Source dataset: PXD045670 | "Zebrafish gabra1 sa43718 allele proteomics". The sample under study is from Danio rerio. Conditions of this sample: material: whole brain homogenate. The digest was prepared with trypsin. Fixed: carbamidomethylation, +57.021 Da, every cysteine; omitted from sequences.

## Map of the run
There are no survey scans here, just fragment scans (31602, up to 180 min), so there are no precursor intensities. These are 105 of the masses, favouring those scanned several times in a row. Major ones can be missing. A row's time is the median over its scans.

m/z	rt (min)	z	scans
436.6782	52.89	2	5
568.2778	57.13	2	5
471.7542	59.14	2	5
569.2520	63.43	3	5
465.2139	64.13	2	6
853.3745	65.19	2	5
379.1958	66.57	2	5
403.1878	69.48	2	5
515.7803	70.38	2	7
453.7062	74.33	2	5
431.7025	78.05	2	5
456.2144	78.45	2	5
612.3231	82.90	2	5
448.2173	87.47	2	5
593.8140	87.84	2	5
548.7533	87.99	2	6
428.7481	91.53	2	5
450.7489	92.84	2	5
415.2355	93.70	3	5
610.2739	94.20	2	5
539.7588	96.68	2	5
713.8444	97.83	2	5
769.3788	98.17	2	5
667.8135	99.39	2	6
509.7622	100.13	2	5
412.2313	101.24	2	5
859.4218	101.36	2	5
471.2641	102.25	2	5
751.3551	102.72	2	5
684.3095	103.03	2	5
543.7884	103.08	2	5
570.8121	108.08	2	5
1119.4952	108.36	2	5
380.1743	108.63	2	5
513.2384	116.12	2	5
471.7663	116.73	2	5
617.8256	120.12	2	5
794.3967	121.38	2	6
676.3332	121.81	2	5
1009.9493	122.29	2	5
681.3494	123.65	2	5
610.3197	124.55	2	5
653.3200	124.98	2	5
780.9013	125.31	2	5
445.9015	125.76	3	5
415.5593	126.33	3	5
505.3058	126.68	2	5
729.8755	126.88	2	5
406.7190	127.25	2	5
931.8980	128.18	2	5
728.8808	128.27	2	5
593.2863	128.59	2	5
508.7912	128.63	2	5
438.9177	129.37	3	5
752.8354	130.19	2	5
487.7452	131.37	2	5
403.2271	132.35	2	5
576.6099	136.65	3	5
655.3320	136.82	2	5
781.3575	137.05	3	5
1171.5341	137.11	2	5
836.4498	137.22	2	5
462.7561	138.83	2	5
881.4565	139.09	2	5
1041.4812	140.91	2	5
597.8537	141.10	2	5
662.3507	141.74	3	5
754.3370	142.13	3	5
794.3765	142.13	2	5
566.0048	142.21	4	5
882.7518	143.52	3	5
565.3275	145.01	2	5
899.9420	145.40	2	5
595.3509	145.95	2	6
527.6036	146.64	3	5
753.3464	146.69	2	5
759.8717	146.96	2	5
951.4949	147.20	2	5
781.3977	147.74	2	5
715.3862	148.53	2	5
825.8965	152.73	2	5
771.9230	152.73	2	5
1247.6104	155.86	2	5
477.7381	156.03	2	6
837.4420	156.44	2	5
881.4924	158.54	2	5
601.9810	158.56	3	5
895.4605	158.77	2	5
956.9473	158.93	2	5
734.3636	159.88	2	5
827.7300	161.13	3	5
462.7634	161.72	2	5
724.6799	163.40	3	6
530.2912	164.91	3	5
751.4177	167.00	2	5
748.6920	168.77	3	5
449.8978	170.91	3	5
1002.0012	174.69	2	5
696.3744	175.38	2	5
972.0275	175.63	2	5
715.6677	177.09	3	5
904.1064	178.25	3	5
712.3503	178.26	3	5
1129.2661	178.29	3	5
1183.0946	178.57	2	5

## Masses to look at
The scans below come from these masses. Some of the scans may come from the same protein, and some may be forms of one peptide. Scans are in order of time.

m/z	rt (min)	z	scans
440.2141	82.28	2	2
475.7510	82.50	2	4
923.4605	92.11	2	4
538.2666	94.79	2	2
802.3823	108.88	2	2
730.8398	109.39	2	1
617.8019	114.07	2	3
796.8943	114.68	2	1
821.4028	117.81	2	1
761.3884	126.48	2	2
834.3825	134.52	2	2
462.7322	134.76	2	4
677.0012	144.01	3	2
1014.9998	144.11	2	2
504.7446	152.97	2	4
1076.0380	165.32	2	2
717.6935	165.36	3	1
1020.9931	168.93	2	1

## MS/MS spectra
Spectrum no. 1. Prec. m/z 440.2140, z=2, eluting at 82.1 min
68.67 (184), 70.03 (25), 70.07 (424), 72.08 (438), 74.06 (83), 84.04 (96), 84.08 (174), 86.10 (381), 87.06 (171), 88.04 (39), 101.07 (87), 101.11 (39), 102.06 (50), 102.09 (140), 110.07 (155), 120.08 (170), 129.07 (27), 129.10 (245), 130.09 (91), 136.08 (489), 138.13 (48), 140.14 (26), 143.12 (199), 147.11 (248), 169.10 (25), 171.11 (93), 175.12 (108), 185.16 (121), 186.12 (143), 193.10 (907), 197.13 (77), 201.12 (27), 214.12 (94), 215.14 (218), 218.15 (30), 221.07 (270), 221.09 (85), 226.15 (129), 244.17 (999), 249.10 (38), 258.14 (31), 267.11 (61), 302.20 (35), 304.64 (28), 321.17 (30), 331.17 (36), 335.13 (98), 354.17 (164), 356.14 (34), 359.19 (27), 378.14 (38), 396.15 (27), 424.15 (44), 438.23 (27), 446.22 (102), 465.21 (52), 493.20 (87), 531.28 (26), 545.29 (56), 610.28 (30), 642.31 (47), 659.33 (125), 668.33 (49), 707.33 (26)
Matches:
#1 GYNVSDPK, 99%
Protein: Uncharacterized protein si:dkey-56m19.5 (si:dkey-56m19.5, A0ACD6B7M3)
Explained peaks:
68.67 184 none
70.03 25 none
70.07 424 immonium P
72.08 438 immonium V
74.06 83 none
84.04 96 none
84.08 174 immonium K-NH3
86.10 381 none
87.06 171 immonium N
88.04 39 immonium D
101.07 87 none
101.11 39 immonium K
102.06 50 none
102.09 140 none
110.07 155 none
120.08 170 none
129.07 27 none
129.10 245 y1-H2O
130.09 91 y1-NH3
136.08 489 immonium Y
138.13 48 none
140.14 26 none
143.12 199 none
147.11 248 y1
169.10 25 none
171.11 93 none
175.12 108 none
185.16 121 none
186.12 143 int(NV-CO)
193.10 907 a2
197.13 77 none
201.12 27 none
214.12 94 int(NV)
215.14 218 none
218.15 30 none
221.07 270 none
221.09 85 b2
226.15 129 y2-H2O
244.17 999 y2
249.10 38 none
258.14 31 none
267.11 61 none
302.20 35 none
304.64 28 none
321.17 30 y6-H2O(2+)
331.17 36 none
335.13 98 b3
354.17 164 none
356.14 34 none
359.19 27 y3
378.14 38 none
396.15 27 none
424.15 44 none
438.23 27 none
446.22 102 y4
465.21 52 none
493.20 87 none
531.28 26 none
545.29 56 y5
610.28 30 none
642.31 47 y6-NH3
659.33 125 y6
668.33 49 none
707.33 26 none

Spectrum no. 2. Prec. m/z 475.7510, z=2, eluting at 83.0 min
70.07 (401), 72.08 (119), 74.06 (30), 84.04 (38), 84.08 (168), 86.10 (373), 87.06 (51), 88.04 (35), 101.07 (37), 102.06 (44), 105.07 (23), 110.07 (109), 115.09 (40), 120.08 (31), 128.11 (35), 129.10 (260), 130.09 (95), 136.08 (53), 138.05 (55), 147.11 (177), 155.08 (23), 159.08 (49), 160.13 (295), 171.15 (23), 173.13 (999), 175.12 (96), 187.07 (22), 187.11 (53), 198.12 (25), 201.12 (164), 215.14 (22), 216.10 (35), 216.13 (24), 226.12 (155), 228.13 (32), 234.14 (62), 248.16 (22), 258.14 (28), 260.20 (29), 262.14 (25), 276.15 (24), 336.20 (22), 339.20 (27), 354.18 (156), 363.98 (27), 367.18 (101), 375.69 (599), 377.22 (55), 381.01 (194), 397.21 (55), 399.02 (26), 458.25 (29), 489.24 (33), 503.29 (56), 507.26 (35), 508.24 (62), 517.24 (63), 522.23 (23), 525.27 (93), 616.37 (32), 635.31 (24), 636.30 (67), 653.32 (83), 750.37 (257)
Matches:
#1 SIPQQYSK, 99%
Protein: Sodium/potassium-transporting ATPase subunit beta (atp1b3b, Q9DGI4)
Explained peaks:
70.07 401 immonium P
72.08 119 none
74.06 30 none
84.04 38 immonium Q-NH3
84.08 168 immonium K-NH3
86.10 373 immonium L/I
87.06 51 none
88.04 35 none
101.07 37 immonium Q
102.06 44 none
105.07 23 none
110.07 109 none
115.09 40 none
120.08 31 none
128.11 35 none
129.10 260 y1-H2O
130.09 95 y1-NH3
136.08 53 immonium Y
138.05 55 none
147.11 177 y1
155.08 23 none
159.08 49 none
160.13 295 none
171.15 23 none
173.13 999 a2
175.12 96 none
187.07 22 none
187.11 53 none
198.12 25 int(PQ-CO)
201.12 164 b2
215.14 22 none
216.10 35 none
216.13 24 y2-H2O
226.12 155 int(PQ)
228.13 32 none
234.14 62 y2
248.16 22 none
258.14 28 none
260.20 29 none
262.14 25 none
276.15 24 none
336.20 22 none
339.20 27 none
354.18 156 int(PQQ)
363.98 27 none
367.18 101 y6-NH3(2+)
375.69 599 y6(2+)
377.22 55 none
381.01 194 none
397.21 55 y3
399.02 26 none
458.25 29 none
489.24 33 none
503.29 56 none
507.26 35 y4-H2O
508.24 62 y4-NH3
517.24 63 int(PQQY)
522.23 23 none
525.27 93 y4
616.37 32 none
635.31 24 y5-H2O
636.30 67 y5-NH3
653.32 83 y5
750.37 257 y6

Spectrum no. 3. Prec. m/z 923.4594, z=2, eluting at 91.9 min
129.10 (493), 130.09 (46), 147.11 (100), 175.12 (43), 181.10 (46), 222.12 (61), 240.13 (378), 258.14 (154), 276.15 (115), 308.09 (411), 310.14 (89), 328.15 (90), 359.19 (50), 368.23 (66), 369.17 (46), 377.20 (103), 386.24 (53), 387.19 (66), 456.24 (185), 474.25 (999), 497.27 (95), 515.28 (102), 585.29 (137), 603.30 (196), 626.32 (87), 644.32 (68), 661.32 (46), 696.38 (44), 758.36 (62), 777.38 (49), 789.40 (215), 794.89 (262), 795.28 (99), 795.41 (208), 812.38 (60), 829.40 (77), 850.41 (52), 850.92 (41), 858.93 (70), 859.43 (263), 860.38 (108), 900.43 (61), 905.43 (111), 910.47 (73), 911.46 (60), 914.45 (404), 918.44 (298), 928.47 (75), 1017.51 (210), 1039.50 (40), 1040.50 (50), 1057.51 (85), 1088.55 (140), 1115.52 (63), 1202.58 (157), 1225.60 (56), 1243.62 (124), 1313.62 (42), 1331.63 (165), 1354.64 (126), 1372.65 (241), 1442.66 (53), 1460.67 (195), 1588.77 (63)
Matches:
#1 EKKEENAVESVEPTEK, 99%
Protein: Uncharacterized protein si:dkey-56m19.5 (si:dkey-56m19.5, A0ACD6B7M3)
Explained peaks:
129.10 493 y1-H2O
130.09 46 y1-NH3
147.11 100 y1
175.12 43 none
181.10 46 none
222.12 61 none
240.13 378 b2-H2O
258.14 154 b2
276.15 115 y2
308.09 411 none
310.14 89 int(EPT-H2O)
328.15 90 int(EPT)
359.19 50 y3-H2O
368.23 66 b3-H2O
369.17 46 int(KEE-H2O)
377.20 103 y3
386.24 53 b3
387.19 66 int(KEE)
456.24 185 y4-H2O
474.25 999 y4
497.27 95 b4-H2O
515.28 102 b4
585.29 137 y5-H2O
603.30 196 y5
626.32 87 b5-H2O
644.32 68 b5
661.32 46 none
696.38 44 none
758.36 62 b6
777.38 49 none
789.40 215 y7
794.89 262 y14(2+)
795.28 99 none
795.41 208 none
812.38 60 b7-NH3
829.40 77 b7
850.41 52 b15(2+)
850.92 41 none
858.93 70 y15(2+)
859.43 263 none
860.38 108 none
900.43 61 y8-H2O
905.43 111 none
910.47 73 b8-H2O
911.46 60 none
914.45 404 precursor-H2O(2+)
918.44 298 y8
928.47 75 b8
1017.51 210 y9
1039.50 40 b9-H2O
1040.50 50 b9-NH3
1057.51 85 b9
1088.55 140 y10
1115.52 63 none
1202.58 157 y11
1225.60 56 b11-H2O
1243.62 124 b11
1313.62 42 y12-H2O
1331.63 165 y12
1354.64 126 b12-H2O
1372.65 241 b12
1442.66 53 y13-H2O
1460.67 195 y13
1588.77 63 y14

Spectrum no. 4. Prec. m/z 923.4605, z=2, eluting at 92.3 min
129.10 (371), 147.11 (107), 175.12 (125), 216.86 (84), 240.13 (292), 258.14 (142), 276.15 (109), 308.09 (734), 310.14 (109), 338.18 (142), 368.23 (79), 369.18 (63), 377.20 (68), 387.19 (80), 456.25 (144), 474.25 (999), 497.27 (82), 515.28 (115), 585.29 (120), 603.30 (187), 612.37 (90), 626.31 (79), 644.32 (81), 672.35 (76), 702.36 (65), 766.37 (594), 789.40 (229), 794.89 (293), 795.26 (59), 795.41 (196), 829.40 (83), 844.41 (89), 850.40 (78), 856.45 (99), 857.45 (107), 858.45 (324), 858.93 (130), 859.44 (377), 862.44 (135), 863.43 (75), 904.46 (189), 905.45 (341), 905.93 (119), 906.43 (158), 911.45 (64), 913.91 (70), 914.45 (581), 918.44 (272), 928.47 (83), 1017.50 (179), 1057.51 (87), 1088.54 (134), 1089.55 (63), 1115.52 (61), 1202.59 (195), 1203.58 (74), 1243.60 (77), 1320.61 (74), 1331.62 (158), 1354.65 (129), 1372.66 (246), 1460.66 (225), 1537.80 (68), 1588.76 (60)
The same precursor as scan 3 and at about the same time. Recurring here: that scan's y9, y10, y11, y12, y13, y14, y14(2+) and y15(2+).
Matches:
#1 EKKEENAVESVEPTEK, 99%
Protein: Uncharacterized protein si:dkey-56m19.5 (si:dkey-56m19.5, A0ACD6B7M3)
Explained peaks:
129.10 371 y1-H2O
147.11 107 y1
175.12 125 none
216.86 84 none
240.13 292 b2-H2O
258.14 142 b2
276.15 109 y2
308.09 734 none
310.14 109 none
338.18 142 none
368.23 79 b3-H2O
369.18 63 int(KEE-H2O)
377.20 68 y3
387.19 80 int(KEE)
456.25 144 y4-H2O
474.25 999 y4
497.27 82 b4-H2O
515.28 115 b4
585.29 120 y5-H2O
603.30 187 y5
612.37 90 none
626.31 79 b5-H2O
644.32 81 b5
672.35 76 none
702.36 65 y6
766.37 594 none
789.40 229 y7
794.89 293 y14(2+)
795.26 59 none
795.41 196 none
829.40 83 b7
844.41 89 none
850.40 78 b15(2+)
856.45 99 none
857.45 107 none
858.45 324 none
858.93 130 y15(2+)
859.44 377 none
862.44 135 none
863.43 75 none
904.46 189 none
905.45 341 none
905.93 119 none
906.43 158 none
911.45 64 b8-NH3
913.91 70 none
914.45 581 precursor-H2O(2+)
918.44 272 y8
928.47 83 b8
1017.50 179 y9
1057.51 87 b9
1088.54 134 y10
1089.55 63 none
1115.52 61 none
1202.59 195 y11
1203.58 74 none
1243.60 77 b11
1320.61 74 none
1331.62 158 y12
1354.65 129 b12-H2O
1372.66 246 b12
1460.66 225 y13
1537.80 68 none
1588.76 60 y14

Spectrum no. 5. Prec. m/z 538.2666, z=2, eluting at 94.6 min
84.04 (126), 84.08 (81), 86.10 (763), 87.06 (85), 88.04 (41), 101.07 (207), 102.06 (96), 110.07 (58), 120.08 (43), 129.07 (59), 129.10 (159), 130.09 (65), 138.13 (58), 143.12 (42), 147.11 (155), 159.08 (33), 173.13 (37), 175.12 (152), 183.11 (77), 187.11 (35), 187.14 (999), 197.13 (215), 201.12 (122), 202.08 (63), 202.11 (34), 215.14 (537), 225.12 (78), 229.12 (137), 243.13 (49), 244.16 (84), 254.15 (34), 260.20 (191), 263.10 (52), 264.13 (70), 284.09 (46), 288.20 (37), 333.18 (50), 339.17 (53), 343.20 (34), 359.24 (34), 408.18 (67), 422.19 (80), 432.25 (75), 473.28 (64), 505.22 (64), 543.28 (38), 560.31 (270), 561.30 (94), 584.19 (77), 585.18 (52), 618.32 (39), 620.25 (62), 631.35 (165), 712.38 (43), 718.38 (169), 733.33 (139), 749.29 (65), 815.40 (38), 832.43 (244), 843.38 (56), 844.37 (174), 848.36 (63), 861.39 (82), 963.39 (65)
Matches:
#1 TIQGDEGDLK, 99%
Protein: N-ethylmaleimide-sensitive factor attachment protein, beta b (napbb, F1Q9P4)
Explained peaks:
84.04 126 immonium E-H2O
84.08 81 immonium K-NH3
86.10 763 immonium L/I
87.06 85 none
88.04 41 immonium D
101.07 207 immonium Q
102.06 96 immonium E
110.07 58 none
120.08 43 none
129.07 59 none
129.10 159 y1-H2O
130.09 65 y1-NH3
138.13 58 none
143.12 42 none
147.11 155 y1
159.08 33 none
173.13 37 none
175.12 152 none
183.11 77 none
187.11 35 none
187.14 999 a2
197.13 215 b2-H2O
201.12 122 int(DL-CO)
202.08 63 none
202.11 34 none
215.14 537 b2
225.12 78 none
229.12 137 int(DL)
243.13 49 none
244.16 84 none
254.15 34 none
260.20 191 y2
263.10 52 none
264.13 70 none
284.09 46 none
288.20 37 none
333.18 50 none
339.17 53 none
343.20 34 b3
359.24 34 none
408.18 67 none
422.19 80 y8-H2O(2+)
432.25 75 y4
473.28 64 none
505.22 64 none
543.28 38 none
560.31 270 none
561.30 94 none
584.19 77 none
585.18 52 none
618.32 39 none
620.25 62 none
631.35 165 none
712.38 43 none
718.38 169 none
733.33 139 y7
749.29 65 none
815.40 38 none
832.43 244 none
843.38 56 y8-H2O
844.37 174 y8-NH3
848.36 63 none
861.39 82 y8
963.39 65 none
Another precursor seems to contribute: EINSASNALR, charge 2, m/z 537.78; its peaks: 175.12 -> y1, 243.13 -> b2, 288.20 -> y2, 359.24 -> y3, 473.28 -> y4, 560.31 -> y5, 631.35 -> y6, 718.38 -> y7, 832.43 -> y8

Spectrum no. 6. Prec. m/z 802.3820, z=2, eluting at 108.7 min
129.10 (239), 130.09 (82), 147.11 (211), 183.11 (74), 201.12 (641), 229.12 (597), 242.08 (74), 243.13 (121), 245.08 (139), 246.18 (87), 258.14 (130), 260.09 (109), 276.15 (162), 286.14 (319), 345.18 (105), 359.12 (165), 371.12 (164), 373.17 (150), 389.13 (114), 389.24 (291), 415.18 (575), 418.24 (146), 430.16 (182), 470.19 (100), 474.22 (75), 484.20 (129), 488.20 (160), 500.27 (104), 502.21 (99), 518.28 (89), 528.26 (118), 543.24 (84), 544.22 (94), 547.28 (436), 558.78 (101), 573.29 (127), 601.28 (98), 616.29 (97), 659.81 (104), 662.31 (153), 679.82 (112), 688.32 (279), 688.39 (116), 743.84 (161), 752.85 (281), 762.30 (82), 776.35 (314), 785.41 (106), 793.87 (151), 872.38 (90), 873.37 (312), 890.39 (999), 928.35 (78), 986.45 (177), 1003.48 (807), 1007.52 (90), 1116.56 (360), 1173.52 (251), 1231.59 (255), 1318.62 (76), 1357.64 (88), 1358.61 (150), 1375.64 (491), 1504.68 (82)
Matches:
#1 VEGSDLLNNDERDK, 99%
Protein: Sodium/potassium-transporting ATPase subunit beta (atp1b3b, Q9DGI4)
Explained peaks:
129.10 239 y1-H2O
130.09 82 y1-NH3
147.11 211 y1
183.11 74 none
201.12 641 a2
229.12 597 b2
242.08 74 int(GSD-H2O)
243.13 121 none
245.08 139 int(DE)
246.18 87 none
258.14 130 a3
260.09 109 int(GSD)
276.15 162 none
286.14 319 b3
345.18 105 a4
359.12 165 int(NDE)
371.12 164 none
373.17 150 b4
389.13 114 none
389.24 291 none
415.18 575 none
418.24 146 y3
430.16 182 none
470.19 100 b5-H2O
474.22 75 none
484.20 129 none
488.20 160 b5
500.27 104 none
502.21 99 none
518.28 89 none
528.26 118 none
543.24 84 none
544.22 94 none
547.28 436 y4
558.78 101 y9(2+)
573.29 127 a6
601.28 98 b6
616.29 97 y10(2+)
659.81 104 y11(2+)
662.31 153 y5
679.82 112 y12-NH3(2+)
688.32 279 y12(2+)
688.39 116 none
743.84 161 y13-H2O(2+)
752.85 281 y13(2+)
762.30 82 none
776.35 314 y6
785.41 106 none
793.87 151 precursor-NH3(2+)
872.38 90 y7-H2O
873.37 312 y7-NH3
890.39 999 y7
928.35 78 none
986.45 177 y8-NH3
1003.48 807 y8
1007.52 90 none
1116.56 360 y9
1173.52 251 none
1231.59 255 y10
1318.62 76 y11
1357.64 88 y12-H2O
1358.61 150 y12-NH3
1375.64 491 y12
1504.68 82 y13

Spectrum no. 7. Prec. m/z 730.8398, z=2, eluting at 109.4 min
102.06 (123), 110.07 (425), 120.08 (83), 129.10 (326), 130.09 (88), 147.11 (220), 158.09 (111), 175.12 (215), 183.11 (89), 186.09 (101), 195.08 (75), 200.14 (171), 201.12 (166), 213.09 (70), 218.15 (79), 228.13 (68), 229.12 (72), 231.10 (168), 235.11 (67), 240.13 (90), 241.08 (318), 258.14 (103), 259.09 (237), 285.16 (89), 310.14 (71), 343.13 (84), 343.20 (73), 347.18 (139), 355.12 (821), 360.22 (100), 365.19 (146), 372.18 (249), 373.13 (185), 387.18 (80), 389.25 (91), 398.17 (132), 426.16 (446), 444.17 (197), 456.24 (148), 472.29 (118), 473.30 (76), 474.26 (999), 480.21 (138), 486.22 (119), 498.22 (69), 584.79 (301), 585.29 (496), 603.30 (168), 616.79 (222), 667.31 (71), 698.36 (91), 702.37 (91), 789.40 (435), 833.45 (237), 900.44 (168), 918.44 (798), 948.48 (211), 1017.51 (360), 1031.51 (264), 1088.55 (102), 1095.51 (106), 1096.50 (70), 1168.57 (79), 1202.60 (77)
Relative to scan 3, this peptide measures about 385.24 Da lighter. Recurring here: that scan's y1, y4, y5, y7, y8, y9, y10 and y11.
Matches:
#1 EENAVESVEPTEK, 99%
Protein: Uncharacterized protein si:dkey-56m19.5 (si:dkey-56m19.5, A0ACD6B7M3)
Explained peaks:
102.06 123 a1
110.07 425 none
120.08 83 none
129.10 326 y1-H2O
130.09 88 y1-NH3
147.11 220 y1
158.09 111 int(NA-CO)
175.12 215 none
183.11 89 none
186.09 101 int(NA)
195.08 75 none
200.14 171 none
201.12 166 int(VE-CO)
213.09 70 none
218.15 79 none
228.13 68 none
229.12 72 int(VE)
231.10 168 a2
235.11 67 none
240.13 90 none
241.08 318 b2-H2O
258.14 103 y2-H2O
259.09 237 b2
285.16 89 int(NAV)
310.14 71 none
343.13 84 none
343.20 73 none
347.18 139 none
355.12 821 b3-H2O
360.22 100 none
365.19 146 none
372.18 249 none
373.13 185 b3
387.18 80 none
389.25 91 none
398.17 132 none
426.16 446 b4-H2O
444.17 197 b4
456.24 148 y4-H2O
472.29 118 none
473.30 76 none
474.26 999 y4
480.21 138 none
486.22 119 none
498.22 69 none
584.79 301 none
585.29 496 y5-H2O
603.30 168 y5
616.79 222 none
667.31 71 none
698.36 91 none
702.37 91 y6
789.40 435 y7
833.45 237 none
900.44 168 y8-H2O
918.44 798 y8
948.48 211 none
1017.51 360 y9
1031.51 264 none
1088.55 102 y10
1095.51 106 none
1096.50 70 none
1168.57 79 none
1202.60 77 y11
Another precursor seems to contribute: NIHM(ox)DTPYPISR, charge 2, m/z 730.35; its peaks: 175.12 -> y1, 228.13 -> b2, 365.19 -> b3, 472.29 -> y4, 833.45 -> y7, 948.48 -> y8, 1095.51 -> y9

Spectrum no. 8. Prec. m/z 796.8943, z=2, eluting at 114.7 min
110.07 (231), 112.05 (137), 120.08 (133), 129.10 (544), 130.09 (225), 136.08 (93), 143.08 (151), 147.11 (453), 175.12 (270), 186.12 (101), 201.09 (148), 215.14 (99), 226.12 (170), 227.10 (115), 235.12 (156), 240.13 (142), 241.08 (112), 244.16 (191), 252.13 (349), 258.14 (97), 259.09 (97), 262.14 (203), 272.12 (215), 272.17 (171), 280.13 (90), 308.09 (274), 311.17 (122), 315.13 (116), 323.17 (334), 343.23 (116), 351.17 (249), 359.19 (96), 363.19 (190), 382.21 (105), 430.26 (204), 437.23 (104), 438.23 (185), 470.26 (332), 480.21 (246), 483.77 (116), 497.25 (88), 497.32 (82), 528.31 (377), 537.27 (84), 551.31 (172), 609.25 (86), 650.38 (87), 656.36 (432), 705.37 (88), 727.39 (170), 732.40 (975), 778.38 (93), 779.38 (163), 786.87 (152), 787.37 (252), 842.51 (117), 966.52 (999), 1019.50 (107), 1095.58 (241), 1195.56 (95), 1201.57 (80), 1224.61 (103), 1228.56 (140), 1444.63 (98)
Matches:
#1 EPAAEEPAAAPESPVK, 99%
Protein: Uncharacterized protein si:dkey-56m19.5 (si:dkey-56m19.5, A0ACD6B7M3)
Explained peaks:
110.07 231 none
112.05 137 none
120.08 133 none
129.10 544 y1-H2O
130.09 225 y1-NH3
136.08 93 none
143.08 151 none
147.11 453 y1
175.12 270 none
186.12 101 none
201.09 148 none
215.14 99 none
226.12 170 none
227.10 115 b2
235.12 156 none
240.13 142 int(PAA)
241.08 112 none
244.16 191 none
252.13 349 none
258.14 97 none
259.09 97 none
262.14 203 none
272.12 215 int(AAE)
272.17 171 none
280.13 90 b3-H2O
308.09 274 none
311.17 122 int(PAAA)
315.13 116 none
323.17 334 none
343.23 116 y3
351.17 249 b4-H2O
359.19 96 none
363.19 190 none
382.21 105 none
430.26 204 y4
437.23 104 none
438.23 185 none
470.26 332 none
480.21 246 b5-H2O
483.77 116 y10(2+)
497.25 88 none
497.32 82 none
528.31 377 none
537.27 84 int(PAAAPE)
551.31 172 none
609.25 86 b6-H2O
650.38 87 none
656.36 432 y6
705.37 88 none
727.39 170 y7
732.40 975 none
778.38 93 none
779.38 163 none
786.87 152 none
787.37 252 none
842.51 117 none
966.52 999 y10
1019.50 107 none
1095.58 241 none
1195.56 95 none
1201.57 80 none
1224.61 103 y12
1228.56 140 none
1444.63 98 none

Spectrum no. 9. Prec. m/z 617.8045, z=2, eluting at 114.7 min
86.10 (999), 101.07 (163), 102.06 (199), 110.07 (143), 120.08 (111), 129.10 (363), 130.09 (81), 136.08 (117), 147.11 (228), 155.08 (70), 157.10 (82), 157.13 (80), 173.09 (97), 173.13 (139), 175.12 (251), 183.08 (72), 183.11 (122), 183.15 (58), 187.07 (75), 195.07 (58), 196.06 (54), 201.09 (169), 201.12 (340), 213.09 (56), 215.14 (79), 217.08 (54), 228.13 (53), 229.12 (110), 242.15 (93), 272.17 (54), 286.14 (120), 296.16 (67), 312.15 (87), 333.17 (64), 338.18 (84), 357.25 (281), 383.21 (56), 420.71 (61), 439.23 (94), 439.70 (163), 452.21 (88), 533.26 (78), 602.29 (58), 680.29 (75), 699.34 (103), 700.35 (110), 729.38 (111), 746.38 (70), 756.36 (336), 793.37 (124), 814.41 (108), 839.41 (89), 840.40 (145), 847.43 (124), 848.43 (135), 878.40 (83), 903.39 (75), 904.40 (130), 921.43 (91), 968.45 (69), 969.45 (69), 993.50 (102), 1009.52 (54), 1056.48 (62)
Matches:
#1 EAIQLM(ox)AEADK, 99%
Protein: N-ethylmaleimide-sensitive factor attachment protein, beta b (napbb, F1Q9P4)
Explained peaks:
86.10 999 immonium L/I
101.07 163 immonium Q
102.06 199 a1
110.07 143 none
120.08 111 none
129.10 363 y1-H2O
130.09 81 y1-NH3
136.08 117 none
147.11 228 y1
155.08 70 none
157.10 82 none
157.13 80 none
173.09 97 a2
173.13 139 none
175.12 251 none
183.08 72 b2-H2O
183.11 122 none
183.15 58 none
187.07 75 none
195.07 58 none
196.06 54 none
201.09 169 b2
201.12 340 none
213.09 56 none
215.14 79 none
217.08 54 none
228.13 53 none
229.12 110 none
242.15 93 none
272.17 54 none
286.14 120 none
296.16 67 b3-H2O
312.15 87 none
333.17 64 y3
338.18 84 none
357.25 281 none
383.21 56 none
420.71 61 none
439.23 94 none
439.70 163 none
452.21 88 y8-H2O(2+)
533.26 78 y5
602.29 58 none
680.29 75 y6
699.34 103 none
700.35 110 none
729.38 111 y7-CH4SO
746.38 70 none
756.36 336 b7-NH3
793.37 124 y7
814.41 108 none
839.41 89 none
840.40 145 none
847.43 124 none
848.43 135 none
878.40 83 none
903.39 75 none
904.40 130 y8-NH3
921.43 91 y8
968.45 69 none
969.45 69 none
993.50 102 none
1009.52 54 none
1056.48 62 none

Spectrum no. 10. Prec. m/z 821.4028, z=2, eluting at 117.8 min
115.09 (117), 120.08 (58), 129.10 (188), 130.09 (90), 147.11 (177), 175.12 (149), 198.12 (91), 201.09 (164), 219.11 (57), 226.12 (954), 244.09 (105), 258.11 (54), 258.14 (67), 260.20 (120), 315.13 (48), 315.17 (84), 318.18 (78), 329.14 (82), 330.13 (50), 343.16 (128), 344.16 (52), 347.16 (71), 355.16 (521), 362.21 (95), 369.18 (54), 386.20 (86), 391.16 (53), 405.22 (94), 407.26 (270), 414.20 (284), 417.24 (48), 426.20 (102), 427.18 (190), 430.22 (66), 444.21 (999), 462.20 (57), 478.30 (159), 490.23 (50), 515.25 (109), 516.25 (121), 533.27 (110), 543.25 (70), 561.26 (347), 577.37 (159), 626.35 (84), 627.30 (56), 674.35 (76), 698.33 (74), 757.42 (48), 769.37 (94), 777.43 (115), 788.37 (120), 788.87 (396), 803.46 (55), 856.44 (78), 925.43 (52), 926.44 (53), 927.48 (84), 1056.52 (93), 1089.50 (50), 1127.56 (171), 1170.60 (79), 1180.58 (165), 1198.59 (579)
Matches:
#1 KAETPVTEAEAAPQEA, 99%
Protein: Uncharacterized protein si:dkey-56m19.5 (si:dkey-56m19.5, A0ACD6B7M3)
Explained peaks:
115.09 117 none
120.08 58 none
129.10 188 none
130.09 90 none
147.11 177 none
175.12 149 none
198.12 91 none
201.09 164 y2-H2O
219.11 57 none
226.12 954 none
244.09 105 none
258.11 54 none
258.14 67 none
260.20 120 none
315.13 48 none
315.17 84 none
318.18 78 none
329.14 82 y3-H2O
330.13 50 y3-NH3
343.16 128 int(AEAA)
344.16 52 none
347.16 71 y3
355.16 521 int(PQE)
362.21 95 none
369.18 54 int(EAAP)
386.20 86 none
391.16 53 none
405.22 94 none
407.26 270 none
414.20 284 none
417.24 48 none
426.20 102 y4-H2O
427.18 190 none
430.22 66 none
444.21 999 y4
462.20 57 none
478.30 159 none
490.23 50 none
515.25 109 y5
516.25 121 none
533.27 110 none
543.25 70 none
561.26 347 none
577.37 159 none
626.35 84 b6
627.30 56 int(PVTEAE)
674.35 76 none
698.33 74 none
757.42 48 none
769.37 94 none
777.43 115 none
788.37 120 none
788.87 396 none
803.46 55 none
856.44 78 b8
925.43 52 none
926.44 53 none
927.48 84 b9
1056.52 93 b10
1089.50 50 none
1127.56 171 b11
1170.60 79 a12
1180.58 165 b12-H2O
1198.59 579 b12

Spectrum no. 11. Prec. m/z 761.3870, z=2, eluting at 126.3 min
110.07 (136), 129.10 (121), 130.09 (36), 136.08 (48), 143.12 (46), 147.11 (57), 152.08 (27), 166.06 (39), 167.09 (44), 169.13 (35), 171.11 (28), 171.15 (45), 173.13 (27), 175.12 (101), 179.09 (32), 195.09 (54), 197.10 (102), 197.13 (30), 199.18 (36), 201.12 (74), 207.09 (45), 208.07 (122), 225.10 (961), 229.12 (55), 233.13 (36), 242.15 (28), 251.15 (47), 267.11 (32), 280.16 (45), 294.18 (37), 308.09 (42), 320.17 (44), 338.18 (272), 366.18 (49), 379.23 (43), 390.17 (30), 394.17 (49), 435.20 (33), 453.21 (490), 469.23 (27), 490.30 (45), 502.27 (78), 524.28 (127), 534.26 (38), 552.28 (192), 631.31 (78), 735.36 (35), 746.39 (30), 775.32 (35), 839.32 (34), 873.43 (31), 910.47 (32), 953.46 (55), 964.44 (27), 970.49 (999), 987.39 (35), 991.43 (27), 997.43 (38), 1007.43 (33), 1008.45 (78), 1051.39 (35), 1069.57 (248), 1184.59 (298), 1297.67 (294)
Matches:
#1 SHLDVPLEENVNR, 99%
Protein: Coiled-coil domain-containing protein 124 (ccdc124, Q6PHE8)
Explained peaks:
110.07 136 immonium H
129.10 121 none
130.09 36 none
136.08 48 none
143.12 46 none
147.11 57 none
152.08 27 none
166.06 39 none
167.09 44 none
169.13 35 int(VP-CO)
171.11 28 none
171.15 45 none
173.13 27 none
175.12 101 y1
179.09 32 none
195.09 54 none
197.10 102 a2
197.13 30 int(VP)
199.18 36 none
201.12 74 int(LD-CO)
207.09 45 b2-H2O
208.07 122 none
225.10 961 b2
229.12 55 int(LD)
233.13 36 none
242.15 28 none
251.15 47 int(HL)
267.11 32 none
280.16 45 none
294.18 37 none
308.09 42 none
320.17 44 b3-H2O
338.18 272 b3
366.18 49 int(HLD)
379.23 43 none
390.17 30 none
394.17 49 none
435.20 33 b4-H2O
453.21 490 b4
469.23 27 int(PLEE)
490.30 45 none
502.27 78 y4
524.28 127 a5
534.26 38 b5-H2O
552.28 192 b5
631.31 78 y5
735.36 35 none
746.39 30 none
775.32 35 none
839.32 34 none
873.43 31 none
910.47 32 none
953.46 55 y8-NH3
964.44 27 none
970.49 999 y8
987.39 35 none
991.43 27 none
997.43 38 none
1007.43 33 none
1008.45 78 none
1051.39 35 none
1069.57 248 y9
1184.59 298 y10
1297.67 294 y11

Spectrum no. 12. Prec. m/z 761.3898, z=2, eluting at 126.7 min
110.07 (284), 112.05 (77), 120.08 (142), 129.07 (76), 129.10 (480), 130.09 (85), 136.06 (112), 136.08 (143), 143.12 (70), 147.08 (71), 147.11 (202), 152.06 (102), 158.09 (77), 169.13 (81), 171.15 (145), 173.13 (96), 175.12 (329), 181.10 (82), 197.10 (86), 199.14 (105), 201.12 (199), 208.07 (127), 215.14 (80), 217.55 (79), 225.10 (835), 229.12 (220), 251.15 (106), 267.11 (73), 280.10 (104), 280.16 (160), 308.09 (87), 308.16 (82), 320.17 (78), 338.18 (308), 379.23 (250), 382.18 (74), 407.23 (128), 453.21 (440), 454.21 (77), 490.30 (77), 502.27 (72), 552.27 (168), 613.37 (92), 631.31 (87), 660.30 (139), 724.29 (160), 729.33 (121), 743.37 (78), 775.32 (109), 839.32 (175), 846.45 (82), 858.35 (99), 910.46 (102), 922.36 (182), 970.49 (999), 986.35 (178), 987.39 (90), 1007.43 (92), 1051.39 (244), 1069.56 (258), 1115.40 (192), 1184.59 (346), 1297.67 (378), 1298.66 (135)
The same precursor as scan 11 and at about the same time. Recurring here: that scan's b4, y1, y4, y5, y8, y9, y10 and y11.
Matches:
#1 SHLDVPLEENVNR, 99%
Protein: Coiled-coil domain-containing protein 124 (ccdc124, Q6PHE8)
Explained peaks:
110.07 284 immonium H
112.05 77 none
120.08 142 none
129.07 76 none
129.10 480 none
130.09 85 none
136.06 112 none
136.08 143 none
143.12 70 none
147.08 71 none
147.11 202 none
152.06 102 none
158.09 77 y1-NH3
169.13 81 none
171.15 145 none
173.13 96 none
175.12 329 y1
181.10 82 none
197.10 86 a2
199.14 105 none
201.12 199 int(LD-CO)
208.07 127 none
215.14 80 none
217.55 79 none
225.10 835 b2
229.12 220 int(LD)
251.15 106 int(HL)
267.11 73 none
280.10 104 none
280.16 160 none
308.09 87 none
308.16 82 none
320.17 78 b3-H2O
338.18 308 b3
379.23 250 none
382.18 74 none
407.23 128 none
453.21 440 b4
454.21 77 none
490.30 77 none
502.27 72 y4
552.27 168 none
613.37 92 none
631.31 87 y5
660.30 139 none
724.29 160 none
729.33 121 none
743.37 78 none
775.32 109 none
839.32 175 none
846.45 82 none
858.35 99 none
910.46 102 none
922.36 182 none
970.49 999 y8
986.35 178 none
987.39 90 none
1007.43 92 none
1051.39 244 none
1069.56 258 y9
1115.40 192 none
1184.59 346 y10
1297.67 378 y11
1298.66 135 none

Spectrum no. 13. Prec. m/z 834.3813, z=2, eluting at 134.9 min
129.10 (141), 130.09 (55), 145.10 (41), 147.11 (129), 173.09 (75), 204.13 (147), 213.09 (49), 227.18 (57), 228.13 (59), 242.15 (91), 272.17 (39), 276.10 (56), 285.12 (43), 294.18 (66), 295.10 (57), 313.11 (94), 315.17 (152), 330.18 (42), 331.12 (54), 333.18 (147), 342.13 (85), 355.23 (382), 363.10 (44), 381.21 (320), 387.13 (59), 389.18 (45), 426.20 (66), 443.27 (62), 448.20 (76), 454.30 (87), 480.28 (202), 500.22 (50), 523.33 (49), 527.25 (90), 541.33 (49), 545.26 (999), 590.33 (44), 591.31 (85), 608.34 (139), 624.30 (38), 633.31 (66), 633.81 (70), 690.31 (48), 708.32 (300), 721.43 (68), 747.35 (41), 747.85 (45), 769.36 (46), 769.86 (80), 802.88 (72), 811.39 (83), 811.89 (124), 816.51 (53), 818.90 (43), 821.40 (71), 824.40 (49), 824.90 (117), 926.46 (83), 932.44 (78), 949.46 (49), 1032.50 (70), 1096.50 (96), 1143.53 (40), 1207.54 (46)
Matches:
#1 GDGTLQM(ox)QLYPDEGK, 99%
Protein: Sodium/potassium-transporting ATPase subunit beta (atp1b3b, Q9DGI4)
Explained peaks:
129.10 141 y1-H2O
130.09 55 y1-NH3
145.10 41 none
147.11 129 y1
173.09 75 none
204.13 147 y2
213.09 49 int(PD)
227.18 57 none
228.13 59 none
242.15 91 int(LQ)
272.17 39 none
276.10 56 int(QM(ox))
285.12 43 none
294.18 66 none
295.10 57 none
313.11 94 b4-H2O
315.17 152 y3-H2O
330.18 42 none
331.12 54 b4
333.18 147 y3
342.13 85 int(PDE)
355.23 382 none
363.10 44 none
381.21 320 none
387.13 59 none
389.18 45 int(LQM(ox))
426.20 66 b5-H2O
443.27 62 none
448.20 76 y4
454.30 87 none
480.28 202 none
500.22 50 none
523.33 49 none
527.25 90 y5-H2O
541.33 49 none
545.26 999 y5
590.33 44 none
591.31 85 none
608.34 139 none
624.30 38 none
633.31 66 none
633.81 70 none
690.31 48 y6-H2O
708.32 300 y6
721.43 68 none
747.35 41 none
747.85 45 none
769.36 46 none
769.86 80 none
802.88 72 none
811.39 83 none
811.89 124 none
816.51 53 none
818.90 43 none
821.40 71 y7
824.40 49 none
824.90 117 none
926.46 83 none
932.44 78 y8-NH3
949.46 49 y8
1032.50 70 y9-CH4SO
1096.50 96 y9
1143.53 40 none
1207.54 46 y10-NH3

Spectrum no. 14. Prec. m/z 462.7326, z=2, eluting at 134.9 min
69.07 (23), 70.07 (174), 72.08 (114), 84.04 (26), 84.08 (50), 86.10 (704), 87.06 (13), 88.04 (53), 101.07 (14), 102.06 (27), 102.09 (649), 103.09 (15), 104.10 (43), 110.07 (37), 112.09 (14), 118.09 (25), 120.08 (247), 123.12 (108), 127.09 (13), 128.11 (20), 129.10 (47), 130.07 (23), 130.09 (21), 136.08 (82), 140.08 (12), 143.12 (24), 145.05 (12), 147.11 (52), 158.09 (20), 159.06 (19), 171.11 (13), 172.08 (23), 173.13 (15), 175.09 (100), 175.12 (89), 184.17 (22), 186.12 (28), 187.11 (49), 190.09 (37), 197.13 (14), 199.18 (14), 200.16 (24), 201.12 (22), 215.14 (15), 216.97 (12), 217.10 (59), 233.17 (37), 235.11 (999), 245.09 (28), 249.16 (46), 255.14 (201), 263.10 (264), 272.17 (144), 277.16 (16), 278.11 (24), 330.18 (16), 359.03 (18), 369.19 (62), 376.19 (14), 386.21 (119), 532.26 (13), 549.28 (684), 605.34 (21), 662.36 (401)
Matches:
#1 DFIYNPR, 99%
Protein: Sodium/potassium-transporting ATPase subunit beta (atp1b3b, Q9DGI4)
Explained peaks:
69.07 23 none
70.07 174 immonium P
72.08 114 none
84.04 26 none
84.08 50 none
86.10 704 immonium L/I
87.06 13 immonium N
88.04 53 a1
101.07 14 none
102.06 27 none
102.09 649 none
103.09 15 none
104.10 43 none
110.07 37 none
112.09 14 immonium R-NH3
118.09 25 none
120.08 247 immonium F
123.12 108 none
127.09 13 none
128.11 20 none
129.10 47 none
130.07 23 none
130.09 21 none
136.08 82 immonium Y
140.08 12 none
143.12 24 none
145.05 12 none
147.11 52 none
158.09 20 y1-NH3
159.06 19 none
171.11 13 none
172.08 23 none
173.13 15 none
175.09 100 none
175.12 89 y1
184.17 22 none
186.12 28 none
187.11 49 none
190.09 37 none
197.13 14 none
199.18 14 none
200.16 24 none
201.12 22 none
215.14 15 none
216.97 12 none
217.10 59 none
233.17 37 none
235.11 999 a2
245.09 28 b2-H2O
249.16 46 int(IY-CO)
255.14 201 y2-NH3
263.10 264 b2
272.17 144 y2
277.16 16 int(IY)
278.11 24 int(YN)
330.18 16 none
359.03 18 none
369.19 62 y3-NH3
376.19 14 b3
386.21 119 y3
532.26 13 y4-NH3
549.28 684 y4
605.34 21 none
662.36 401 y5

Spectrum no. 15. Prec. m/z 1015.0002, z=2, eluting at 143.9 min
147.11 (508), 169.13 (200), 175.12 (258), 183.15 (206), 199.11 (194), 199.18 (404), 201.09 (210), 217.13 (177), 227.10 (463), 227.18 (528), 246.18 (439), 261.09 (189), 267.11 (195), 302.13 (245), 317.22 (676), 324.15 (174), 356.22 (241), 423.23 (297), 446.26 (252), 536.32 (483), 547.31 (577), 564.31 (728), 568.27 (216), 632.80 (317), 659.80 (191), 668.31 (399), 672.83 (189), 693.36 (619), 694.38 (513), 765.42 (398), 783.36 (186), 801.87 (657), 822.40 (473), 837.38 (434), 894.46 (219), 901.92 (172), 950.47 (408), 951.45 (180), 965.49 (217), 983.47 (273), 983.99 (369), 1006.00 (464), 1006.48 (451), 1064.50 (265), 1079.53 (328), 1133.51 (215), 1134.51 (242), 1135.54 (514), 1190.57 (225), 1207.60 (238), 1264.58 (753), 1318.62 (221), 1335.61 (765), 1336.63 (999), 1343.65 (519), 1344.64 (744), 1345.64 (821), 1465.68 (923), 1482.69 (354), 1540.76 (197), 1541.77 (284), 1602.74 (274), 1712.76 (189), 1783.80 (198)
Matches:
#1 LLEAHEEQNAEAFTEAVK, 99%
Protein: N-ethylmaleimide-sensitive factor attachment protein, beta b (napbb, F1Q9P4)
Explained peaks:
147.11 508 y1
169.13 200 none
175.12 258 none
183.15 206 none
199.11 194 none
199.18 404 a2
201.09 210 int(EA)
217.13 177 none
227.10 463 none
227.18 528 b2
246.18 439 y2
261.09 189 none
267.11 195 int(HE)
302.13 245 int(TEA)
317.22 676 y3
324.15 174 none
356.22 241 b3
423.23 297 none
446.26 252 y4
536.32 483 a5
547.31 577 y5
564.31 728 b5
568.27 216 b10(2+)
632.80 317 b11(2+)
659.80 191 b12-NH3(2+)
668.31 399 b12(2+)
672.83 189 none
693.36 619 b6
694.38 513 y6
765.42 398 y7
783.36 186 b14-H2O(2+)
801.87 657 y14(2+)
822.40 473 b7
837.38 434 y15(2+)
894.46 219 y8
901.92 172 y16(2+)
950.47 408 b8
951.45 180 none
965.49 217 y9
983.47 273 none
983.99 369 none
1006.00 464 precursor-H2O(2+)
1006.48 451 precursor-NH3(2+)
1064.50 265 b9
1079.53 328 y10
1133.51 215 none
1134.51 242 none
1135.54 514 b10
1190.57 225 y11-NH3
1207.60 238 y11
1264.58 753 b11
1318.62 221 y12-H2O
1335.61 765 b12
1336.63 999 y12
1343.65 519 none
1344.64 744 none
1345.64 821 none
1465.68 923 y13
1482.69 354 b13
1540.76 197 none
1541.77 284 none
1602.74 274 y14
1712.76 189 b15
1783.80 198 b16

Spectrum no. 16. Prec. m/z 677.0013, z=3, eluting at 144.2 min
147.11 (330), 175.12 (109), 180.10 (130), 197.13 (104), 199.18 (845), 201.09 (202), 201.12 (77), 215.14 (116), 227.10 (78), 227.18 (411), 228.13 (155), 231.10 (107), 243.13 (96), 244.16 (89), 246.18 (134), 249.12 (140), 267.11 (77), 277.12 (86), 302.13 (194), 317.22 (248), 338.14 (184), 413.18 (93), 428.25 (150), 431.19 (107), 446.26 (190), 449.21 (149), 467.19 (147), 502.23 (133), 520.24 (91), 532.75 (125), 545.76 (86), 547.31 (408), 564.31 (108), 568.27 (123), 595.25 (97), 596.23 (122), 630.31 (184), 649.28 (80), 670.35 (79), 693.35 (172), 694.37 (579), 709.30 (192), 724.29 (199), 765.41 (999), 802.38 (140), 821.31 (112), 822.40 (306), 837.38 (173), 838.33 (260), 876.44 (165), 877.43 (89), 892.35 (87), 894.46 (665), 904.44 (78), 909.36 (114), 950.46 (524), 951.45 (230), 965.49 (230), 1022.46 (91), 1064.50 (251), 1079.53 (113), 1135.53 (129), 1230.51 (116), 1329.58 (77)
Same neutral mass as scan 15, at another charge and at about the same time. The peaks in common include that scan's y3, y4, y5, y6, y7, y8, y9 and y10.
Matches:
#1 LLEAHEEQNAEAFTEAVK, 99%
Protein: N-ethylmaleimide-sensitive factor attachment protein, beta b (napbb, F1Q9P4)
Explained peaks:
147.11 330 y1
175.12 109 none
180.10 130 none
197.13 104 none
199.18 845 a2
201.09 202 int(EA)
201.12 77 none
215.14 116 int(LE-CO)
227.10 78 none
227.18 411 b2
228.13 155 none
231.10 107 int(TE)
243.13 96 int(LE)
244.16 89 none
246.18 134 y2
249.12 140 int(FT)
267.11 77 int(HE)
277.12 86 none
302.13 194 int(TEA)
317.22 248 y3
338.14 184 int(EAH)
413.18 93 none
428.25 150 y4-H2O
431.19 107 none
446.26 190 y4
449.21 149 none
467.19 147 int(EAHE)
502.23 133 none
520.24 91 none
532.75 125 b9(2+)
545.76 86 none
547.31 408 y5
564.31 108 b5
568.27 123 b10(2+)
595.25 97 none
596.23 122 none
630.31 184 none
649.28 80 none
670.35 79 none
693.35 172 b6
694.37 579 y6
709.30 192 none
724.29 199 none
765.41 999 y7
802.38 140 none
821.31 112 none
822.40 306 b7
837.38 173 none
838.33 260 none
876.44 165 y8-H2O
877.43 89 y8-NH3
892.35 87 none
894.46 665 y8
904.44 78 none
909.36 114 none
950.46 524 b8
951.45 230 none
965.49 230 y9
1022.46 91 none
1064.50 251 b9
1079.53 113 y10
1135.53 129 b10
1230.51 116 none
1329.58 77 none

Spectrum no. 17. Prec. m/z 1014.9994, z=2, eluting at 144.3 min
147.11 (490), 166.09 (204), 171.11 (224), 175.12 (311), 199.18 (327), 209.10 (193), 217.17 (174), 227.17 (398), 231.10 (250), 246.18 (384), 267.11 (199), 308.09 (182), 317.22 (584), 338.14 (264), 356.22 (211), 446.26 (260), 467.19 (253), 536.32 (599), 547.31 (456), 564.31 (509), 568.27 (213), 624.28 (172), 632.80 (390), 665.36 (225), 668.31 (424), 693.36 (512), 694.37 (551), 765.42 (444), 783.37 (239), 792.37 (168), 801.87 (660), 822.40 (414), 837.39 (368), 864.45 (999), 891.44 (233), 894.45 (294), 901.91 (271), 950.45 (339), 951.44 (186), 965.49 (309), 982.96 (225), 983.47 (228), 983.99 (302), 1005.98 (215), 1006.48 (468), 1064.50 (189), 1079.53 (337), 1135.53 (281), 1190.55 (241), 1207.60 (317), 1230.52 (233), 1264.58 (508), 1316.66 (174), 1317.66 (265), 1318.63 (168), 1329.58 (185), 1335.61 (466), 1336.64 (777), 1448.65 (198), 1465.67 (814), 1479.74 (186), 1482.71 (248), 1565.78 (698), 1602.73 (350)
Same precursor as scan 15 and at about the same time. Recurring here: scan 15's y10, y11, y12, y13, y14, y14(2+), y15(2+) and y16(2+).
Matches:
#1 LLEAHEEQNAEAFTEAVK, 99%
Protein: N-ethylmaleimide-sensitive factor attachment protein, beta b (napbb, F1Q9P4)
Explained peaks:
147.11 490 y1
166.09 204 none
171.11 224 int(AV)
175.12 311 none
199.18 327 a2
209.10 193 int(AH)
217.17 174 none
227.17 398 b2
231.10 250 int(TE)
246.18 384 y2
267.11 199 int(HE)
308.09 182 none
317.22 584 y3
338.14 264 int(EAH)
356.22 211 b3
446.26 260 y4
467.19 253 int(EAHE)
536.32 599 none
547.31 456 y5
564.31 509 b5
568.27 213 b10(2+)
624.28 172 b11-NH3(2+)
632.80 390 b11(2+)
665.36 225 a6
668.31 424 b12(2+)
693.36 512 b6
694.37 551 y6
765.42 444 y7
783.37 239 b14-H2O(2+)
792.37 168 b14(2+)
801.87 660 y14(2+)
822.40 414 b7
837.39 368 y15(2+)
864.45 999 none
891.44 233 none
894.45 294 y8
901.91 271 y16(2+)
950.45 339 b8
951.44 186 none
965.49 309 y9
982.96 225 none
983.47 228 none
983.99 302 none
1005.98 215 none
1006.48 468 precursor-NH3(2+)
1064.50 189 b9
1079.53 337 y10
1135.53 281 b10
1190.55 241 y11-NH3
1207.60 317 y11
1230.52 233 none
1264.58 508 b11
1316.66 174 none
1317.66 265 none
1318.63 168 y12-H2O
1329.58 185 none
1335.61 466 b12
1336.64 777 y12
1448.65 198 y13-NH3
1465.67 814 y13
1479.74 186 none
1482.71 248 none
1565.78 698 none
1602.73 350 y14

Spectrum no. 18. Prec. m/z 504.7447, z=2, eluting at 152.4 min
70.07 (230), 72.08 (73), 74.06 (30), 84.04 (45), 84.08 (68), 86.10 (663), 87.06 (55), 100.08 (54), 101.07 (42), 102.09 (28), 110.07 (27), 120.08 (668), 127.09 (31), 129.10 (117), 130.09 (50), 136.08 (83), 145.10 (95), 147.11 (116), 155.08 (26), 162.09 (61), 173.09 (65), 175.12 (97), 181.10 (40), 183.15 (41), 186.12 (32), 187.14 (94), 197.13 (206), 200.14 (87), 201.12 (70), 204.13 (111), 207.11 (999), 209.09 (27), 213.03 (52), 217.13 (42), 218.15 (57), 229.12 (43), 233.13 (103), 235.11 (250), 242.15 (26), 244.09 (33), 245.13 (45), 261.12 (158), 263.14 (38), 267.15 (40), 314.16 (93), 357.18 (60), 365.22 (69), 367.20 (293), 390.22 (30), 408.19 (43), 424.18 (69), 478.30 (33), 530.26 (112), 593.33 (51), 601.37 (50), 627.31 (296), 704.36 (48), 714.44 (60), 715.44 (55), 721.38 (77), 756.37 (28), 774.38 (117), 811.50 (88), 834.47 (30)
Matches:
#1 SFFPYYGK, 99%
Protein: Sodium/potassium-transporting ATPase subunit beta (atp1b3b, Q9DGI4)
Explained peaks:
70.07 230 immonium P
72.08 73 none
74.06 30 none
84.04 45 none
84.08 68 immonium K-NH3
86.10 663 none
87.06 55 none
100.08 54 none
101.07 42 none
102.09 28 none
110.07 27 none
120.08 668 immonium F
127.09 31 none
129.10 117 y1-H2O
130.09 50 y1-NH3
136.08 83 immonium Y
145.10 95 none
147.11 116 y1
155.08 26 none
162.09 61 none
173.09 65 none
175.12 97 none
181.10 40 none
183.15 41 none
186.12 32 y2-H2O
187.14 94 none
197.13 206 none
200.14 87 none
201.12 70 none
204.13 111 y2
207.11 999 a2
209.09 27 none
213.03 52 none
217.13 42 int(FP-CO)
218.15 57 none
229.12 43 none
233.13 103 int(PY-CO)
235.11 250 b2
242.15 26 none
244.09 33 none
245.13 45 int(FP)
261.12 158 int(PY)
263.14 38 none
267.15 40 none
314.16 93 y5(2+)
357.18 60 none
365.22 69 none
367.20 293 y3
390.22 30 none
408.19 43 int(FPY)
424.18 69 int(PYY)
478.30 33 none
530.26 112 y4
593.33 51 none
601.37 50 none
627.31 296 y5
704.36 48 none
714.44 60 none
715.44 55 none
721.38 77 none
756.37 28 none
774.38 117 y6
811.50 88 none
834.47 30 none
Another precursor seems to contribute: ATIQDIFAK, charge 2, m/z 503.78; its peaks: 173.09 -> b2, 218.15 -> y2, 365.22 -> y3, 478.30 -> y4, 593.33 -> y5, 721.38 -> y6, 834.47 -> y7

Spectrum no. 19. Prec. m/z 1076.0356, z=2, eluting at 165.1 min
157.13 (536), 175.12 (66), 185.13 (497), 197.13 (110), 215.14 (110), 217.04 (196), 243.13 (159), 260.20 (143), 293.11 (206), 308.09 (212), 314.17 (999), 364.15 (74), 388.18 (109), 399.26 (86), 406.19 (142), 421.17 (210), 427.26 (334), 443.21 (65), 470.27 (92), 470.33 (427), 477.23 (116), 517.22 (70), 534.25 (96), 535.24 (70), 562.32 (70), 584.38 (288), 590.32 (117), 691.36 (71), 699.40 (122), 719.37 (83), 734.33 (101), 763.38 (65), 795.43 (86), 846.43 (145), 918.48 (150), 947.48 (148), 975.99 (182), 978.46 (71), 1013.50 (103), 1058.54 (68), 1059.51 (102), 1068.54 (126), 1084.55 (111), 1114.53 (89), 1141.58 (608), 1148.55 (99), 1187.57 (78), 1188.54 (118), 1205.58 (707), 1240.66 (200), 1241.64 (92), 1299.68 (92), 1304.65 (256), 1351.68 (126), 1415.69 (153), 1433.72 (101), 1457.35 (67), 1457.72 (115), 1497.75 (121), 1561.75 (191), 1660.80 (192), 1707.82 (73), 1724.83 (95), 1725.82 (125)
Matches:
#1 AIEIYEQVGSNTM(ox)DNPLLK, 99%
Protein: N-ethylmaleimide-sensitive factor attachment protein, beta b (napbb, F1Q9P4)
Explained peaks:
157.13 536 a2
175.12 66 none
185.13 497 b2
197.13 110 none
215.14 110 int(IE-CO)
217.04 196 none
243.13 159 int(IE)
260.20 143 y2
293.11 206 int(YE)
308.09 212 none
314.17 999 b3
364.15 74 none
388.18 109 int(EIY-H2O)
399.26 86 a4
406.19 142 int(EIY)
421.17 210 int(YEQ)
427.26 334 b4
443.21 65 none
470.27 92 none
470.33 427 y4
477.23 116 none
517.22 70 none
534.25 96 int(IYEQ)
535.24 70 none
562.32 70 a5
584.38 288 y5
590.32 117 b5
691.36 71 none
699.40 122 y6
719.37 83 b6
734.33 101 none
763.38 65 none
795.43 86 none
846.43 145 y7
918.48 150 none
947.48 148 y8
975.99 182 none
978.46 71 none
1013.50 103 none
1058.54 68 none
1059.51 102 none
1068.54 126 none
1084.55 111 y10-CH4SO
1114.53 89 none
1141.58 608 y11-CH4SO
1148.55 99 y10
1187.57 78 b11-NH3
1188.54 118 y11-NH3
1205.58 707 y11
1240.66 200 none
1241.64 92 none
1299.68 92 none
1304.65 256 y12
1351.68 126 none
1415.69 153 y13-NH3
1433.72 101 none
1457.35 67 none
1457.72 115 none
1497.75 121 y14-CH4SO
1561.75 191 y14
1660.80 192 none
1707.82 73 none
1724.83 95 y15
1725.82 125 none

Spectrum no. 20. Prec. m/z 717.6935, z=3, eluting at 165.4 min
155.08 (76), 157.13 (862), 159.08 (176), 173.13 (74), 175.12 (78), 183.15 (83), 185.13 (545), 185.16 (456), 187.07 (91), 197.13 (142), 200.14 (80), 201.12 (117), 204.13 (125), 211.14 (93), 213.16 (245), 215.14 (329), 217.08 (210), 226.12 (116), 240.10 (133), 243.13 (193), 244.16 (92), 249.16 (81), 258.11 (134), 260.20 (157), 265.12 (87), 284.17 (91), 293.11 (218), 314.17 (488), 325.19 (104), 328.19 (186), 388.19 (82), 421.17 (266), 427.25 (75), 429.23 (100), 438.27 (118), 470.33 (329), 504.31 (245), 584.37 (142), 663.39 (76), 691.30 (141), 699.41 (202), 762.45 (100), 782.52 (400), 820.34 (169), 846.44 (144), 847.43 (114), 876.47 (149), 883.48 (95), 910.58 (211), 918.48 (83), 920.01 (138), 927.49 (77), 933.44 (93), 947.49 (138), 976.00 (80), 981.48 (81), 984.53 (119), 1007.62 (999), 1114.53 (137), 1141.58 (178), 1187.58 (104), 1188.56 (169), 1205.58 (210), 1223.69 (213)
The same neutral mass as scan 19, in a different charge state and at about the same time. Shared peaks include scan 19's b3, b4, y2, y4, y5, y7, y8 and y11.
Matches:
#1 AIEIYEQVGSNTM(ox)DNPLLK, 99%
Protein: N-ethylmaleimide-sensitive factor attachment protein, beta b (napbb, F1Q9P4)
Explained peaks:
155.08 76 none
157.13 862 a2
159.08 176 none
173.13 74 none
175.12 78 none
183.15 83 none
185.13 545 b2
185.16 456 none
187.07 91 none
197.13 142 none
200.14 80 none
201.12 117 none
204.13 125 none
211.14 93 none
213.16 245 none
215.14 329 none
217.08 210 none
226.12 116 none
240.10 133 none
243.13 193 none
244.16 92 none
249.16 81 none
258.11 134 none
260.20 157 y2
265.12 87 none
284.17 91 none
293.11 218 none
314.17 488 b3
325.19 104 int(NPL)
328.19 186 none
388.19 82 none
421.17 266 int(YEQ)
427.25 75 b4
429.23 100 none
438.27 118 int(NPLL)
470.33 329 y4
504.31 245 none
584.37 142 y5
663.39 76 none
691.30 141 none
699.41 202 none
762.45 100 none
782.52 400 none
820.34 169 none
846.44 144 y7
847.43 114 none
876.47 149 none
883.48 95 y8-CH4SO
910.58 211 none
918.48 83 none
920.01 138 none
927.49 77 none
933.44 93 none
947.49 138 y8
976.00 80 none
981.48 81 none
984.53 119 none
1007.62 999 none
1114.53 137 none
1141.58 178 y11-CH4SO
1187.58 104 none
1188.56 169 y11-NH3
1205.58 210 y11
1223.69 213 none
Another precursor seems to contribute: VLDTPGAPLNLVVK, charge 2, m/z 718.43; its peaks: 213.16 -> b2, 328.19 -> b3, 429.23 -> b4, 1007.62 -> y10, 1223.69 -> y12

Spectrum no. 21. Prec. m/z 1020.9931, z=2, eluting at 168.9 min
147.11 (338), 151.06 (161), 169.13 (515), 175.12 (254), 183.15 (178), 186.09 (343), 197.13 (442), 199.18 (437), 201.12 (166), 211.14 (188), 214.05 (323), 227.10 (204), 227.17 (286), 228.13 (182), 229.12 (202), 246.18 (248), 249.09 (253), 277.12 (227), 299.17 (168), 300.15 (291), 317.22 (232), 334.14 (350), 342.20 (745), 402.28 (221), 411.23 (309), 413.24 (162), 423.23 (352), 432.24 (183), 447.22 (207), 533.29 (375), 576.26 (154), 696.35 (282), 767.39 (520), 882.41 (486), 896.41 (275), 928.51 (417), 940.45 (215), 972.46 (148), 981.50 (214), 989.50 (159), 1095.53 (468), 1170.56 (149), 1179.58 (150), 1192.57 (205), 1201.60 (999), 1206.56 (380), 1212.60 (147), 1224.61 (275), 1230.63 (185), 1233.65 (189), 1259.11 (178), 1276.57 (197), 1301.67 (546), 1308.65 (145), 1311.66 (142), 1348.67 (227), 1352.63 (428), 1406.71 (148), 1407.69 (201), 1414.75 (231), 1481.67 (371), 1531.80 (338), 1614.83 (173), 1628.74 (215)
Matches:
#1 LLDAFEEQNVDAYTDAVK, 99%
Protein: a variant or close relative of N-ethylmaleimide-sensitive factor attachment protein, beta b (napbb, F1Q9P4)
Explained peaks:
147.11 338 y1
151.06 161 none
169.13 515 none
175.12 254 none
183.15 178 none
186.09 343 none
197.13 442 none
199.18 437 a2
201.12 166 none
211.14 188 none
214.05 323 none
227.10 204 none
227.17 286 b2
228.13 182 none
229.12 202 none
246.18 248 y2
249.09 253 none
277.12 227 none
299.17 168 none
300.15 291 int(LDA)
317.22 232 y3
334.14 350 int(DAF)
342.20 745 b3
402.28 221 none
411.23 309 none
413.24 162 b4
423.23 352 none
432.24 183 y4
447.22 207 int(LDAF)
533.29 375 y5
576.26 154 none
696.35 282 y6
767.39 520 y7
882.41 486 y8
896.41 275 none
928.51 417 none
940.45 215 none
972.46 148 none
981.50 214 y9
989.50 159 none
1095.53 468 y10
1170.56 149 none
1179.58 150 none
1192.57 205 none
1201.60 999 none
1206.56 380 y11-NH3
1212.60 147 none
1224.61 275 none
1230.63 185 none
1233.65 189 none
1259.11 178 none
1276.57 197 none
1301.67 546 none
1308.65 145 none
1311.66 142 none
1348.67 227 none
1352.63 428 y12
1406.71 148 none
1407.69 201 none
1414.75 231 none
1481.67 371 y13
1531.80 338 none
1614.83 173 none
1628.74 215 y14

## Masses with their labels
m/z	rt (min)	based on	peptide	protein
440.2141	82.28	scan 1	GYNVSDPK	si:dkey-56m19.5
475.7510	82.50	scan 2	SIPQQYSK	atp1b3b
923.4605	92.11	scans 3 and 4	EKKEENAVESVEPTEK	si:dkey-56m19.5
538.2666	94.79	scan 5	TIQGDEGDLK	napbb
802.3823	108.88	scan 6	VEGSDLLNNDERDK	atp1b3b
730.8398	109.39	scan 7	EENAVESVEPTEK	si:dkey-56m19.5
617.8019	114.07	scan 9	EAIQLM(ox)AEADK	napbb
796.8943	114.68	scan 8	EPAAEEPAAAPESPVK	si:dkey-56m19.5
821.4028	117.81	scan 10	KAETPVTEAEAAPQEA	si:dkey-56m19.5
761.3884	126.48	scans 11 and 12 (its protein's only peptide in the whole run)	SHLDVPLEENVNR	ccdc124 (rests on one peptide)
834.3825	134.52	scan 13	GDGTLQM(ox)QLYPDEGK	atp1b3b
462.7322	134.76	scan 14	DFIYNPR	atp1b3b
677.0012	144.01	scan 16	LLEAHEEQNAEAFTEAVK	napbb
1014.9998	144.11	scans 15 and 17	LLEAHEEQNAEAFTEAVK	napbb
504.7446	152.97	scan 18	SFFPYYGK	atp1b3b
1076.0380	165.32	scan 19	AIEIYEQVGSNTM(ox)DNPLLK	napbb
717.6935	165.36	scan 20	AIEIYEQVGSNTM(ox)DNPLLK	napbb
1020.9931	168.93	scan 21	LLDAFEEQNVDAYTDAVK	a variant or close relative of napbb

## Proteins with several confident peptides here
- Scans 1, 3, 4, 7, 8 and 10: 5 peptides of Uncharacterized protein si:dkey-56m19.5 (si:dkey-56m19.5, A0ACD6B7M3). These scans cover residues 11-50 and 159-174 of its 526 residues.
- Scans 2, 6, 13, 14 and 18: 5 peptides of Sodium/potassium-transporting ATPase subunit beta (atp1b3b, Q9DGI4). These scans cover residues 17-23, 94-101, 192-206, 210-217 and 249-262 of its 275 residues.
- Scans 5, 9, 15, 16, 17, 19, 20 and 21: 5 peptides of N-ethylmaleimide-sensitive factor attachment protein, beta b (napbb, F1Q9P4) or of its close relatives.